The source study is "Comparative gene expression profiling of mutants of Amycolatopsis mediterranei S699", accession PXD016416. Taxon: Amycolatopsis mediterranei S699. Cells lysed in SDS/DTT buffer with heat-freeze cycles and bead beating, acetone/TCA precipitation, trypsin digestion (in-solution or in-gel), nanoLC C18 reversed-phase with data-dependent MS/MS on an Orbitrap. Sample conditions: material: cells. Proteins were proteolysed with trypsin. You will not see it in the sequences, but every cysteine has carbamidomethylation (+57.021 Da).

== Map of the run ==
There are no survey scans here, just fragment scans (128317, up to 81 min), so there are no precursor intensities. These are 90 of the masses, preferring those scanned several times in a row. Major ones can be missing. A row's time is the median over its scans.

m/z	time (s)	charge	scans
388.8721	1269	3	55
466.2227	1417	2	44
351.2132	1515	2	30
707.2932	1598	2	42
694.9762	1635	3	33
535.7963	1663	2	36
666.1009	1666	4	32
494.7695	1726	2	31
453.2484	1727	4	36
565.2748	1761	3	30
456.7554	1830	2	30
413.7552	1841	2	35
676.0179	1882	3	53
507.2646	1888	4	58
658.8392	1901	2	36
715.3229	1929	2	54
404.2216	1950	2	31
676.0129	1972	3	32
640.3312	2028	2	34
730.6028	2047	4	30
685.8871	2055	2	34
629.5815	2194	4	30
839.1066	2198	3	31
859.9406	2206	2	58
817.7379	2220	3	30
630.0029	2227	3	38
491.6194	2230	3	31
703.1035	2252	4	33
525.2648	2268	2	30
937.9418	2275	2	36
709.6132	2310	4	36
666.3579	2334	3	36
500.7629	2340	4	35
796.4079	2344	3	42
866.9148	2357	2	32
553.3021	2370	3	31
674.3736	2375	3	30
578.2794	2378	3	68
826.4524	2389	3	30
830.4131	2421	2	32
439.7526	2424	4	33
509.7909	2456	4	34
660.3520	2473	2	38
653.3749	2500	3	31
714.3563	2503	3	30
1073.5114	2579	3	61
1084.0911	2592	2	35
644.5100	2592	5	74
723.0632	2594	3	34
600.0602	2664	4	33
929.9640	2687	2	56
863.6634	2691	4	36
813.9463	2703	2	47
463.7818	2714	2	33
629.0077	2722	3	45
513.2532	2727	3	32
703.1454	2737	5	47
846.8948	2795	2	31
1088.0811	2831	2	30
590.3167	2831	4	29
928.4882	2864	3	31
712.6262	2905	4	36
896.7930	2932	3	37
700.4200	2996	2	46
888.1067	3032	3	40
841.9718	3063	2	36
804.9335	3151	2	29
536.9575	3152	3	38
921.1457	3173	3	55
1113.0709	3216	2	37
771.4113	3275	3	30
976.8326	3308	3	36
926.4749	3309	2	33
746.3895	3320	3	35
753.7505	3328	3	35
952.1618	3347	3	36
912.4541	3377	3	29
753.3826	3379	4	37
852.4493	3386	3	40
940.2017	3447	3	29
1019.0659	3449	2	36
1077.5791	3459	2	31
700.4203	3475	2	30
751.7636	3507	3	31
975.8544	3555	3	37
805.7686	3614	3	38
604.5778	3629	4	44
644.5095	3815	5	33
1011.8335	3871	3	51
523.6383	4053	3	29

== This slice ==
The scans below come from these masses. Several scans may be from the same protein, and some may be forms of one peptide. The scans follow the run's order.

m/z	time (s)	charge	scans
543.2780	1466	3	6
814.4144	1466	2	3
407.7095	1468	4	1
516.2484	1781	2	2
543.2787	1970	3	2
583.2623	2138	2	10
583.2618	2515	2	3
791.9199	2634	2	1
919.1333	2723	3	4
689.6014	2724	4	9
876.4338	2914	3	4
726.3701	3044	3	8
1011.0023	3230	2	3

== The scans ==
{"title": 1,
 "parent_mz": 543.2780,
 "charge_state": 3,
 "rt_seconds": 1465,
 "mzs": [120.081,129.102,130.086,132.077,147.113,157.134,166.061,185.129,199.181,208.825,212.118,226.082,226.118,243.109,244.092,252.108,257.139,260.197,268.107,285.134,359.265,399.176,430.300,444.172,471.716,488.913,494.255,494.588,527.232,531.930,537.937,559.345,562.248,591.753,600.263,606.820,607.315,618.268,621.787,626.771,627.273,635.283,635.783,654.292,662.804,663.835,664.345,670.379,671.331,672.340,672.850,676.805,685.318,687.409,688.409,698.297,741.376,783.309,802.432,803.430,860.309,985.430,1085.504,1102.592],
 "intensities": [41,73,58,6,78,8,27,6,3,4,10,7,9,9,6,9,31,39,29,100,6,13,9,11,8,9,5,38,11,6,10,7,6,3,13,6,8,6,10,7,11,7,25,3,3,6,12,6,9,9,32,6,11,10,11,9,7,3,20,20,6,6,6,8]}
Match: FHNQGNKDQEAVIK
Confidence in the match: 99%
Protein: DsbA oxidoreductase (RAM_34970, A0A9R0P391)
Identified fragments: 120.081 is F immonium; 129.102 is y1-H2O; 130.086 is y1-NH3; 147.113 is y1; 243.109 is int. NQ; 244.092 is int. DQ; 252.108 is int. HN; 257.139 is a2; 260.197 is y2; 285.134 is b2; 359.265 is y3; 399.176 is b3; 430.300 is y4; 444.172 is int. DQEA; 494.255 is y13^3+; 527.232 is b4; 559.345 is y5; 606.820 is y11-NH3^2+; 626.771 is b11-NH3^2+; 627.273 is b11-NH3^2+ iso1; 635.283 is b11^2+; 663.835 is y12-NH3^2+; 670.379 is y6-NH3; 672.340 is y12^2+; 687.409 is y6; 698.297 is b6; 802.432 is y7; 803.430 is y7 iso1

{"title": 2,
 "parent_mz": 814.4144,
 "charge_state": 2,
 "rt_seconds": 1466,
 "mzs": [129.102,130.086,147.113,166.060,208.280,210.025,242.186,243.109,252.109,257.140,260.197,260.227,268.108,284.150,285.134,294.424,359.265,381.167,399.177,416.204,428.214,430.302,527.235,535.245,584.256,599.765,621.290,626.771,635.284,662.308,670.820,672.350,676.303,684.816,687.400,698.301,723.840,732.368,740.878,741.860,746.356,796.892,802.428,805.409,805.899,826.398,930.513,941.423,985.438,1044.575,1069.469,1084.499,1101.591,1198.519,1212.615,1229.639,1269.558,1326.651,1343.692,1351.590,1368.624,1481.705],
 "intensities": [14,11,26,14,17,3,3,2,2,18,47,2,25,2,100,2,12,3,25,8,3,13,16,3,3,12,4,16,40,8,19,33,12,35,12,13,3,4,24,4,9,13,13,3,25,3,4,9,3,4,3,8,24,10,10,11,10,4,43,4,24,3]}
The same neutral mass as scan 1, in a different charge state and at about the same time. The peaks in common include scan 1's b11^2+, y1, y2, y3, y4, y6, y7 and y12^2+.
Match: FHNQGNKDQEAVIK
Confidence in the match: 99%
Protein: DsbA oxidoreductase (RAM_34970, A0A9R0P391)
Identified fragments: 129.102 is y1-H2O; 130.086 is y1-NH3; 147.113 is y1; 242.186 is y2-H2O; 243.109 is int. NQ; 252.109 is int. HN; 257.140 is a2; 260.197 is y2; 285.134 is b2; 359.265 is y3; 381.167 is b3-H2O; 399.177 is b3; 428.214 is int. QEAV; 430.302 is y4; 527.235 is b4; 535.245 is b9^2+; 584.256 is b5; 599.765 is b10^2+; 626.771 is b11-NH3^2+; 635.284 is b11^2+; 672.350 is y12^2+; 676.303 is b12-NH3^2+; 684.816 is b12^2+; 687.400 is y6; 698.301 is b6; 740.878 is y13^2+; 802.428 is y7; 805.409 is p-H2O^2+; 805.899 is p-NH3^2+; 826.398 is b7; 941.423 is b8; 1044.575 is y9; 1069.469 is b9; 1101.591 is y10; 1198.519 is b10; 1212.615 is y11-NH3; 1229.639 is y11; 1269.558 is b11; 1326.651 is y12-NH3; 1343.692 is y12; 1351.590 is b12-NH3; 1368.624 is b12; 1481.705 is b13

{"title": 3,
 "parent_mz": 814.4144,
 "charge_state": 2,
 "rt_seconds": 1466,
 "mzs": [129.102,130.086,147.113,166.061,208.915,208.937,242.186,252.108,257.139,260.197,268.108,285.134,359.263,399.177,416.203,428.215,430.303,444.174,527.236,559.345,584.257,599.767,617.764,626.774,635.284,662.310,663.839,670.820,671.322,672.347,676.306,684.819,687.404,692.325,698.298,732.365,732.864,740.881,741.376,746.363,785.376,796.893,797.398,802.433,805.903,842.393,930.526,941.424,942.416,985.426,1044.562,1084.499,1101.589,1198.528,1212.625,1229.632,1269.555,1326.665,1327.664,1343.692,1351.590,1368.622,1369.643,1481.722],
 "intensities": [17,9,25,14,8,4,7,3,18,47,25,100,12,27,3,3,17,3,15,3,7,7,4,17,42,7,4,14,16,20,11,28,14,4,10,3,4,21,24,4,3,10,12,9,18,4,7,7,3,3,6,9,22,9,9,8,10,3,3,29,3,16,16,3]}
The same precursor as scan 2 and at about the same time. Shared peaks include scan 2's y6, y7, y9, y10, y11, y12, y12^2+ and y13^2+.
Match: FHNQGNKDQEAVIK
Confidence in the match: 99%
Protein: DsbA oxidoreductase (RAM_34970, A0A9R0P391)
Identified fragments: 129.102 is y1-H2O; 130.086 is y1-NH3; 147.113 is y1; 242.186 is y2-H2O; 252.108 is int. HN; 257.139 is a2; 260.197 is y2; 285.134 is b2; 359.263 is y3; 399.177 is b3; 428.215 is int. QEAV; 430.303 is y4; 444.174 is int. DQEA; 527.236 is b4; 559.345 is y5; 584.257 is b5; 599.767 is b10^2+; 626.774 is b11-NH3^2+; 635.284 is b11^2+; 663.839 is y12-NH3^2+; 672.347 is y12^2+; 676.306 is b12-NH3^2+; 684.819 is b12^2+; 687.404 is y6; 698.298 is b6; 732.365 is b13-H2O^2+; 732.864 is b13-H2O^2+ iso1; 740.881 is y13^2+; 741.376 is y13^2+ iso1; 802.433 is y7; 805.903 is p-NH3^2+; 930.526 is y8; 941.424 is b8; 1044.562 is y9; 1101.589 is y10; 1198.528 is b10; 1212.625 is y11-NH3; 1229.632 is y11; 1269.555 is b11; 1326.665 is y12-NH3; 1327.664 is y12-NH3 iso1; 1343.692 is y12; 1351.590 is b12-NH3; 1368.622 is b12; 1481.722 is b13

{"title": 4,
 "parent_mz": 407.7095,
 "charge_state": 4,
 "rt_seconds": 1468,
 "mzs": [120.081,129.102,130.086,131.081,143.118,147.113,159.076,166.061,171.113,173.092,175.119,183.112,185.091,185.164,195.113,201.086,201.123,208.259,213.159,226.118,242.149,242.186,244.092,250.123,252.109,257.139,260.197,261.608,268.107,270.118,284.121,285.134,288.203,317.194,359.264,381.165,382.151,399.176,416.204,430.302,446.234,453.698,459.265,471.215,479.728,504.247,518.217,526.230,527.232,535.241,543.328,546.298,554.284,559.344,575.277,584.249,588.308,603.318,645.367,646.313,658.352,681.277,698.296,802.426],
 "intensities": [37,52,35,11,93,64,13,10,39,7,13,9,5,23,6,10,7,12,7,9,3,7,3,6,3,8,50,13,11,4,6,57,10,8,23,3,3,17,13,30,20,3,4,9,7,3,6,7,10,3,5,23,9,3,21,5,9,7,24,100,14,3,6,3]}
Same neutral mass as scan 1, at another charge and at about the same time. The peaks in common include scan 1's b4, b6, y1, y2, y3, y4, y5 and y7.
Match: FHNQGNKDQEAVIK
Confidence in the match: 99%
Protein: DsbA oxidoreductase (RAM_34970, A0A9R0P391)
Identified fragments: 120.081 is F immonium; 129.102 is y1-H2O; 130.086 is y1-NH3; 147.113 is y1; 242.186 is y2-H2O; 257.139 is a2; 260.197 is y2; 284.121 is b5-NH3^2+; 285.134 is b2; 359.264 is y3; 381.165 is b3-H2O; 382.151 is b3-NH3; 399.176 is b3; 430.302 is y4; 471.215 is b8^2+; 526.230 is b9-H2O^2+; 527.232 is b4; 535.241 is b9^2+; 559.344 is y5; 584.249 is b5; 681.277 is b6-NH3; 698.296 is b6; 802.426 is y7

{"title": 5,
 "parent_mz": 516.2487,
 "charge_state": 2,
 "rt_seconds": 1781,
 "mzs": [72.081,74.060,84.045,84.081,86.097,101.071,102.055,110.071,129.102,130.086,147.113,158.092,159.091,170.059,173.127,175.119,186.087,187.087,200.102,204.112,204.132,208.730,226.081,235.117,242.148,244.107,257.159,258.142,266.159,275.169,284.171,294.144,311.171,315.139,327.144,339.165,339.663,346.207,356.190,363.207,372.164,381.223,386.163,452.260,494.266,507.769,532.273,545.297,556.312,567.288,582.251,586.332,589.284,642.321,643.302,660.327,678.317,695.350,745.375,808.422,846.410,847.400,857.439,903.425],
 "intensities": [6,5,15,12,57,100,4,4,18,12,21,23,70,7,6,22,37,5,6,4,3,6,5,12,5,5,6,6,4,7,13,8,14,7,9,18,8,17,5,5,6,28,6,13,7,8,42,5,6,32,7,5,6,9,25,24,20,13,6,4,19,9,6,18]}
Match: no confident match

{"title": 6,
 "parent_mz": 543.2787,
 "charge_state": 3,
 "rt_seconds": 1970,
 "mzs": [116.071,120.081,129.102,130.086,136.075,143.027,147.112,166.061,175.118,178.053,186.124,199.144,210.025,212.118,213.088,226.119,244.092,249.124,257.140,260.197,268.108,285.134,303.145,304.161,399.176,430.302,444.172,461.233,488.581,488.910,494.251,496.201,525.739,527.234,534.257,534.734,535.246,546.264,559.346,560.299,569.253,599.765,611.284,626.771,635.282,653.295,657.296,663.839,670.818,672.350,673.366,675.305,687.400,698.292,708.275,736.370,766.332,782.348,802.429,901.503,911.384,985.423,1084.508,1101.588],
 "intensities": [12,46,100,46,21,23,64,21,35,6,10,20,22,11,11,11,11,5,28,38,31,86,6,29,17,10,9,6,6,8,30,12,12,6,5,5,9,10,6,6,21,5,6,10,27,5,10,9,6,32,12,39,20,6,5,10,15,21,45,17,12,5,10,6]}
The same neutral mass as scan 2, at another charge, but 8 min later. Recurring here: that scan's b11^2+, y1, y2, y4, y6, y7, y10 and y12^2+.
Match: FHNQGNKDQEAVIK
Confidence in the match: 99%
Protein: DsbA oxidoreductase (RAM_34970, A0A9R0P391)
Identified fragments: 120.081 is F immonium; 129.102 is y1-H2O; 130.086 is y1-NH3; 147.112 is y1; 244.092 is int. DQ; 257.140 is a2; 260.197 is y2; 285.134 is b2; 399.176 is b3; 430.302 is y4; 444.172 is int. DQEA; 494.251 is y13^3+; 527.234 is b4; 535.246 is b9^2+; 559.346 is y5; 599.765 is b10^2+; 626.771 is b11-NH3^2+; 635.282 is b11^2+; 663.839 is y12-NH3^2+; 672.350 is y12^2+; 687.400 is y6; 698.292 is b6; 802.429 is y7; 1101.588 is y10

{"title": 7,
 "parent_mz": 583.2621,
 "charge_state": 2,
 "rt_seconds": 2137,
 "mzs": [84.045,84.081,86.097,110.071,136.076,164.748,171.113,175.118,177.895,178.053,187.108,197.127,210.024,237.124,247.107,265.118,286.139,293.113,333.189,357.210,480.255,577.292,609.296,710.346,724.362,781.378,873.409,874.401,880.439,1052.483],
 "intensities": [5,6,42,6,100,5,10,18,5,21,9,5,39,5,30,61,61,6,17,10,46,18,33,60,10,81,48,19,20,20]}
Match: EYYTEFGTR
Confidence in the match: 99%
Protein: DsbA oxidoreductase (RAM_34970, A0A9R0P391)
Identified fragments: 84.045 is E-H2O immonium; 136.076 is Y immonium; 175.118 is y1; 265.118 is a2; 293.113 is b2; 333.189 is y3; 480.255 is y4; 609.296 is y5; 710.346 is y6; 873.409 is y7

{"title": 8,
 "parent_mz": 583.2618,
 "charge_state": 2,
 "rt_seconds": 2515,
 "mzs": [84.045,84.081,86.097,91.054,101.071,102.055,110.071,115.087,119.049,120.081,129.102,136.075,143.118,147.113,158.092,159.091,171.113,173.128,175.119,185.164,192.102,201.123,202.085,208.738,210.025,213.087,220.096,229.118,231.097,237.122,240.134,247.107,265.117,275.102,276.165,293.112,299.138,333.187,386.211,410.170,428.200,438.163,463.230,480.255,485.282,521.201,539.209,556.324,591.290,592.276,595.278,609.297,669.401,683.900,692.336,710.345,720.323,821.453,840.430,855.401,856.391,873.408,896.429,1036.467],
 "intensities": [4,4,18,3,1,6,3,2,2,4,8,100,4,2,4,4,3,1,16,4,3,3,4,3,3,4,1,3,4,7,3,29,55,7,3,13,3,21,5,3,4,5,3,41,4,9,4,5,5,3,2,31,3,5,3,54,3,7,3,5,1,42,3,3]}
Same precursor as scan 7, but 6 min later. Recurring here: scan 7's b2, y1, y3, y4, y5, y6 and y7.
Match: EYYTEFGTR
Confidence in the match: 99%
Protein: DsbA oxidoreductase (RAM_34970, A0A9R0P391)
Identified fragments: 84.045 is E-H2O immonium; 102.055 is a1; 120.081 is F immonium; 136.075 is Y immonium; 158.092 is y1-NH3; 175.119 is y1; 213.087 is int. TE-H2O; 231.097 is int. TE; 265.117 is a2; 275.102 is b2-H2O; 276.165 is y2; 293.112 is b2; 333.187 is y3; 428.200 is y7-H2O^2+; 438.163 is b3-H2O; 463.230 is y4-NH3; 480.255 is y4; 539.209 is b4-H2O; 591.290 is y5-H2O; 592.276 is y5-NH3; 609.297 is y5; 692.336 is y6-H2O; 710.345 is y6; 855.401 is y7-H2O; 873.408 is y7; 1036.467 is y8

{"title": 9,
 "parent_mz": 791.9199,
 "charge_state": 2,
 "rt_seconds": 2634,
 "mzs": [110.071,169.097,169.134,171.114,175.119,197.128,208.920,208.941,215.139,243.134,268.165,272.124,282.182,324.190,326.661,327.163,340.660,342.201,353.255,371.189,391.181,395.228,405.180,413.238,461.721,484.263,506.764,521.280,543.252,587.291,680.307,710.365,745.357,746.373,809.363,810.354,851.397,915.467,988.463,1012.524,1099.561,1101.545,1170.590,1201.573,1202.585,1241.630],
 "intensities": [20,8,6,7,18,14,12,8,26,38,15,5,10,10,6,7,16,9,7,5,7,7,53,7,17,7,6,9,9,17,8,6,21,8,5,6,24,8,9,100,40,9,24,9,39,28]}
Match: EIVAASPGLGTPEWR
Confidence in the match: 90%
Protein: Isorenieratene synthase (RAM_20740, A0A9R0U9G4)
Identified fragments: 171.114 is int. VA; 175.119 is y1; 215.139 is a2; 243.134 is b2; 268.165 is int. PGL; 324.190 is b3-H2O; 342.201 is b3; 395.228 is b4-H2O; 413.238 is b4; 506.764 is y9^2+; 587.291 is y4; 745.357 is y6; 915.467 is y8; 1012.524 is y9; 1099.561 is y10; 1170.590 is y11; 1241.630 is y12

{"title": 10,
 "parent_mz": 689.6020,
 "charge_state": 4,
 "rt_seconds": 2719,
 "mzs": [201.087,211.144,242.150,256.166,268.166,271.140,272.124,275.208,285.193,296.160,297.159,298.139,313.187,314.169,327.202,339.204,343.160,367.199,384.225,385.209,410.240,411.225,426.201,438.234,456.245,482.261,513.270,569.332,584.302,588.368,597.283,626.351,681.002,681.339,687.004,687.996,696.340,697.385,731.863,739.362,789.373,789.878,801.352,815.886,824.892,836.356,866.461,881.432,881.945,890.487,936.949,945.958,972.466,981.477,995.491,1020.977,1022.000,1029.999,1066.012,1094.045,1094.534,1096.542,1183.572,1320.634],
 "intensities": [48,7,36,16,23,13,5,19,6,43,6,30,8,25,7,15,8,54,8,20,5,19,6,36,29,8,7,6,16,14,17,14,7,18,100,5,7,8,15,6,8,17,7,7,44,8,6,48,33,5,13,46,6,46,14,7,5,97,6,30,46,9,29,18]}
Match: EALAAIGAPAELADAAHSTEYDEALKK
Confidence in the match: 99%
Protein: DsbA oxidoreductase (RAM_34970, A0A9R0P391)
Identified fragments: 201.087 is b2; 242.150 is int. AIG; 256.166 is int. ALA; 275.208 is y2; 296.160 is b3-H2O; 298.139 is int. PAE; 313.187 is int. AAIG; 314.169 is b3; 327.202 is int. ALAA; 339.204 is int. IGAP; 367.199 is b4-H2O; 385.209 is b4; 411.225 is int. PAEL; 438.234 is b5-H2O; 456.245 is b5; 482.261 is int. PAELA; 569.332 is b6; 588.368 is y5; 597.283 is int. PAELAD; 626.351 is b7; 687.004 is y19^3+; 696.340 is y12^2+; 697.385 is b8; 731.863 is y13^2+; 789.373 is y14^2+; 815.886 is y15-H2O^2+; 824.892 is y15^2+; 866.461 is y7; 881.432 is y16^2+; 936.949 is y17-H2O^2+; 945.958 is y17^2+; 972.466 is y18-H2O^2+; 981.477 is y18^2+; 995.491 is y8; 1029.999 is y19^2+; 1094.045 is y21^2+; 1096.542 is y9; 1183.572 is y10; 1320.634 is y11

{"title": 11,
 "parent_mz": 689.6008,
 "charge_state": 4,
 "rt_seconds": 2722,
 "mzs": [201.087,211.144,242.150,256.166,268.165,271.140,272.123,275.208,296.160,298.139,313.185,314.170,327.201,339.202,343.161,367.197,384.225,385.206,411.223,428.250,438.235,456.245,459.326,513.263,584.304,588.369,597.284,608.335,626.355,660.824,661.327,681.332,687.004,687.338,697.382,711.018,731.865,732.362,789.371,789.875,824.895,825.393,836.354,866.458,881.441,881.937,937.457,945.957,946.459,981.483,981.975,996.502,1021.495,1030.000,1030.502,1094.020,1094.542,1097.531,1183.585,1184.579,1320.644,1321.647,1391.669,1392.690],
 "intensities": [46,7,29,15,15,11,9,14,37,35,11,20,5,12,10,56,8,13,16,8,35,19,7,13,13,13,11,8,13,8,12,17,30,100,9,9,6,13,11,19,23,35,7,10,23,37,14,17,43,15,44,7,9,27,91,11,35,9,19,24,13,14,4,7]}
The same precursor as scan 10 and at about the same time. The peaks in common include that scan's y14^2+, y15^2+, y16^2+, y17^2+, y18^2+, y19^2+, y19^3+ and y21^2+.
Match: EALAAIGAPAELADAAHSTEYDEALKK
Confidence in the match: 99%
Protein: DsbA oxidoreductase (RAM_34970, A0A9R0P391)
Identified fragments: 201.087 is b2; 242.150 is int. AIG; 256.166 is int. ALA; 275.208 is y2; 296.160 is b3-H2O; 298.139 is int. PAE; 313.185 is int. AAIG; 314.170 is b3; 327.201 is int. ALAA; 339.202 is int. IGAP; 367.197 is b4-H2O; 385.206 is b4; 411.223 is int. PAEL; 428.250 is a5; 438.235 is b5-H2O; 456.245 is b5; 459.326 is y4; 588.369 is y5; 597.284 is int. PAELAD; 608.335 is b7-H2O; 626.355 is b7; 660.824 is y11^2+; 661.327 is y11^2+ iso1; 687.004 is y19^3+; 687.338 is y12-H2O^2+; 697.382 is b8; 731.865 is y13^2+; 789.371 is y14^2+; 789.875 is y14^2+ iso1; 824.895 is y15^2+; 825.393 is y15^2+ iso1; 866.458 is y7; 881.441 is y16^2+; 881.937 is y16^2+ iso1; 937.457 is y17-NH3^2+; 945.957 is y17^2+; 981.483 is y18^2+; 1021.495 is y19-NH3^2+; 1030.000 is y19^2+; 1094.020 is y21^2+; 1183.585 is y10; 1184.579 is y10 iso1; 1320.644 is y11; 1321.647 is y11 iso1; 1391.669 is y12

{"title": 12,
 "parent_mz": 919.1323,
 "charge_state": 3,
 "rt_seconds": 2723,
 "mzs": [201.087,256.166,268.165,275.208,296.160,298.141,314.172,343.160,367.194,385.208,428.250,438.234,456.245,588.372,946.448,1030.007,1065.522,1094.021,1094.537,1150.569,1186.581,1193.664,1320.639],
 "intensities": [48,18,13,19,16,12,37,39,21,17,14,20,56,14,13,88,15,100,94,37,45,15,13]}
Same neutral mass as scan 11, in a different charge state and at about the same time. The peaks in common include that scan's b3, b4, b5, y2, y5, y11, y19^2+ and y21^2+.
Match: EALAAIGAPAELADAAHSTEYDEALKK
Confidence in the match: 90%
Protein: DsbA oxidoreductase (RAM_34970, A0A9R0P391)
Identified fragments: 201.087 is b2; 256.166 is int. ALA; 275.208 is y2; 296.160 is b3-H2O; 298.141 is int. PAE; 314.172 is b3; 367.194 is b4-H2O; 385.208 is b4; 428.250 is a5; 438.234 is b5-H2O; 456.245 is b5; 588.372 is y5; 1030.007 is y19^2+; 1065.522 is y20^2+; 1094.021 is y21^2+; 1150.569 is y22^2+; 1320.639 is y11

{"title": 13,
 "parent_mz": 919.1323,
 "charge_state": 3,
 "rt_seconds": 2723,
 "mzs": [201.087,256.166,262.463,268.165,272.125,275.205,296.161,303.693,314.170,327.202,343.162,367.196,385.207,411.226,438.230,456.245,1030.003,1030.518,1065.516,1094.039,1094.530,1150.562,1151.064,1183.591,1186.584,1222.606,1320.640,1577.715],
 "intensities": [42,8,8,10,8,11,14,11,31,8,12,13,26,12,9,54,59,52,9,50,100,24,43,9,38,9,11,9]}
Same precursor as scan 12 and at about the same time. The peaks in common include scan 12's b4, b5, y2, y11, y19^2+, y20^2+, y21^2+ and y22^2+.
Match: EALAAIGAPAELADAAHSTEYDEALKK
Confidence in the match: 90%
Protein: DsbA oxidoreductase (RAM_34970, A0A9R0P391)
Identified fragments: 201.087 is b2; 256.166 is int. ALA; 275.205 is y2; 296.161 is b3-H2O; 314.170 is b3; 327.202 is int. ALAA; 367.196 is b4-H2O; 385.207 is b4; 411.226 is int. PAEL; 438.230 is b5-H2O; 456.245 is b5; 1030.003 is y19^2+; 1065.516 is y20^2+; 1094.039 is y21^2+; 1150.562 is y22^2+; 1151.064 is y22^2+ iso1; 1183.591 is y10; 1320.640 is y11; 1577.715 is y14

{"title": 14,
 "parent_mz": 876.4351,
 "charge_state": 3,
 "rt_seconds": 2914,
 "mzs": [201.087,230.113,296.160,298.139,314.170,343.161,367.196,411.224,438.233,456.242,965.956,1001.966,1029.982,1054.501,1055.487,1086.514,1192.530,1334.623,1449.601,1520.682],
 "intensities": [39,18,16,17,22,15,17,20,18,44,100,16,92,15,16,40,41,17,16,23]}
Against scan 11, this peptide measures about 128.09 Da lighter. Shared peaks include that scan's b2, b3 and b5. Moved by the same mass, divided by the ion's charge: that scan's y10 to 1055.487 (y9 here), y11 to 1192.530 (y10 here), y19^2+ to 965.956 (y18^2+ here), y21^2+ to 1029.982 (y20^2+ here).
Match: EALAAIGAPAELADAAHSTEYDEALK
Confidence in the match: 90%
Protein: DsbA oxidoreductase (RAM_34970, A0A9R0P391)
Identified fragments: 201.087 is b2; 296.160 is b3-H2O; 298.139 is int. PAE; 314.170 is b3; 367.196 is b4-H2O; 411.224 is int. PAEL; 438.233 is b5-H2O; 456.242 is b5; 965.956 is y18^2+; 1029.982 is y20^2+; 1055.487 is y9; 1086.514 is y21^2+; 1192.530 is y10; 1334.623 is y12; 1520.682 is y14

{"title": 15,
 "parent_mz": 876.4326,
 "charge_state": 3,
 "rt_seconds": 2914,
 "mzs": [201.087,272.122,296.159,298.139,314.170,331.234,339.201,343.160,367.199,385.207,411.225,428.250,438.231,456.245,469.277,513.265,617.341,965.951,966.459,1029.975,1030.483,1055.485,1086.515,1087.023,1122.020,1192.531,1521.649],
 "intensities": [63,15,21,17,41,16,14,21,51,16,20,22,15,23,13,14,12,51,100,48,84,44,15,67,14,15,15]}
The same precursor as scan 14 and at about the same time. Recurring here: that scan's b2, b3, b5, y9, y10, y18^2+, y20^2+ and y21^2+.
Match: EALAAIGAPAELADAAHSTEYDEALK
Confidence in the match: 90%
Protein: DsbA oxidoreductase (RAM_34970, A0A9R0P391)
Identified fragments: 201.087 is b2; 296.159 is b3-H2O; 298.139 is int. PAE; 314.170 is b3; 331.234 is y3; 339.201 is int. IGAP; 367.199 is b4-H2O; 385.207 is b4; 411.225 is int. PAEL; 428.250 is a5; 438.231 is b5-H2O; 456.245 is b5; 965.951 is y18^2+; 966.459 is y18^2+ iso1; 1029.975 is y20^2+; 1030.483 is y20^2+ iso1; 1055.485 is y9; 1086.515 is y21^2+; 1192.531 is y10

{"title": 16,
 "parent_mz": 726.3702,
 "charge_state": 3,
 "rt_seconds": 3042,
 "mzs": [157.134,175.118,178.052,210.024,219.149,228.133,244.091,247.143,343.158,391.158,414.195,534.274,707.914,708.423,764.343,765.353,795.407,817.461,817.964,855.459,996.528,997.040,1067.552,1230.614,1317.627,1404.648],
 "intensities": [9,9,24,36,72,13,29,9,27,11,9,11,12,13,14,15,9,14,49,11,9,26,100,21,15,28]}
Match: VFDGAVALSSYPDFYELKR
Confidence in the match: 90%
Protein: DsbA oxidoreductase (RAM_34970, A0A9R0P391)
Identified fragments: 175.118 is y1; 219.149 is a2; 228.133 is int. GAV; 244.091 is int. DGA; 247.143 is b2; 343.158 is int. DGAV; 391.158 is int. FDGA; 534.274 is y8^2+; 855.459 is y6; 1067.552 is y8; 1230.614 is y9; 1317.627 is y10; 1404.648 is y11

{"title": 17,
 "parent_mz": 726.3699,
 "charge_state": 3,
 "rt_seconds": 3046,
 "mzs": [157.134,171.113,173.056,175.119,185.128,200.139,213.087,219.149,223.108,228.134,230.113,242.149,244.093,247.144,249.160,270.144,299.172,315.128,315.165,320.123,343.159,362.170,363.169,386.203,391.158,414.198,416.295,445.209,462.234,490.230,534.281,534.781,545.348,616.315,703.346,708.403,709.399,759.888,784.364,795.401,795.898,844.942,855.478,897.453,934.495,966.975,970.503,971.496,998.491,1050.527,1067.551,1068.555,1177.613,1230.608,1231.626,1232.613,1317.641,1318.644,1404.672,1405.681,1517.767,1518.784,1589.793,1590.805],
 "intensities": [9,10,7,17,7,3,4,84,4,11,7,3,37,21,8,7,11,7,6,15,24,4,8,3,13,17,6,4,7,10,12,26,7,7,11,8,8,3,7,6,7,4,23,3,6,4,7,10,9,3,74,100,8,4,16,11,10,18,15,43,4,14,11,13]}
Same precursor as scan 16 and at about the same time. The peaks in common include scan 16's b2, y1, y6, y8, y8^2+, y9, y10 and y11.
Match: VFDGAVALSSYPDFYELKR
Confidence in the match: 99%
Protein: DsbA oxidoreductase (RAM_34970, A0A9R0P391)
Identified fragments: 175.119 is y1; 200.139 is y3-NH3^2+; 219.149 is a2; 228.134 is int. GAV; 242.149 is int. AVA; 244.093 is int. DGA; 247.144 is b2; 299.172 is int. GAVA; 320.123 is int. FDG; 343.159 is int. DGAV; 362.170 is b3; 391.158 is int. FDGA; 416.295 is y3; 462.234 is a5; 490.230 is b5; 534.281 is y8^2+; 545.348 is y4; 708.403 is y5; 855.478 is y6; 970.503 is y7; 1050.527 is y8-NH3; 1067.551 is y8; 1230.608 is y9; 1317.641 is y10; 1404.672 is y11; 1517.767 is y12

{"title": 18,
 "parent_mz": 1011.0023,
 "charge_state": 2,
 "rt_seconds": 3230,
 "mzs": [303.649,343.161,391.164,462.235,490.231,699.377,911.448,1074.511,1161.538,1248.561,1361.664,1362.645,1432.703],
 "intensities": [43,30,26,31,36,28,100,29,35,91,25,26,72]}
Relative to scan 17, this peptide measures about 156.10 Da lighter. The peaks in common include that scan's b5. Shifted by that mass: scan 17's y6 to 699.377 (y5 here), y8 to 911.448 (y7 here), y9 to 1074.511 (y8 here), y10 to 1161.538 (y9 here), y11 to 1248.561 (y10 here).
Match: VFDGAVALSSYPDFYELK
Confidence in the match: 90%
Protein: DsbA oxidoreductase (RAM_34970, A0A9R0P391)
Identified fragments: 343.161 is int. DGAV; 391.164 is int. FDGA; 462.235 is a5; 490.231 is b5; 699.377 is y5; 911.448 is y7; 1074.511 is y8; 1161.538 is y9; 1248.561 is y10; 1361.664 is y11; 1432.703 is y12

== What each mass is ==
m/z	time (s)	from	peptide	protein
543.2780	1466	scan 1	FHNQGNKDQEAVIK	DsbA oxidoreductase (A0A9R0P391)
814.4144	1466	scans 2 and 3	FHNQGNKDQEAVIK	DsbA oxidoreductase (A0A9R0P391)
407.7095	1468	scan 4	FHNQGNKDQEAVIK	DsbA oxidoreductase (A0A9R0P391)
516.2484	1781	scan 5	unlabelled	-
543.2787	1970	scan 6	FHNQGNKDQEAVIK	DsbA oxidoreductase (A0A9R0P391)
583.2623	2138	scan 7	EYYTEFGTR	DsbA oxidoreductase (A0A9R0P391)
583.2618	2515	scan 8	EYYTEFGTR	DsbA oxidoreductase (A0A9R0P391)
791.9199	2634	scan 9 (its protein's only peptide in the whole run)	EIVAASPGLGTPEWR	Isorenieratene synthase (A0A9R0U9G4) (rests on one peptide)
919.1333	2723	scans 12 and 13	EALAAIGAPAELADAAHSTEYDEALKK	DsbA oxidoreductase (A0A9R0P391)
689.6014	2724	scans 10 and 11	EALAAIGAPAELADAAHSTEYDEALKK	DsbA oxidoreductase (A0A9R0P391)
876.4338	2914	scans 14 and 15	EALAAIGAPAELADAAHSTEYDEALK	DsbA oxidoreductase (A0A9R0P391)
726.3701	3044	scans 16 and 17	VFDGAVALSSYPDFYELKR	DsbA oxidoreductase (A0A9R0P391)
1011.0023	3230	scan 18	VFDGAVALSSYPDFYELK	DsbA oxidoreductase (A0A9R0P391)

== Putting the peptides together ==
- Scans 1, 2, 3, 4, 6, 7, 8, 10, 11, 12, 13, 14, 15, 16, 17 and 18: 6 peptides of DsbA oxidoreductase (RAM_34970, A0A9R0P391). These scans cover residues 88-137 and 179-197 of its 206 residues.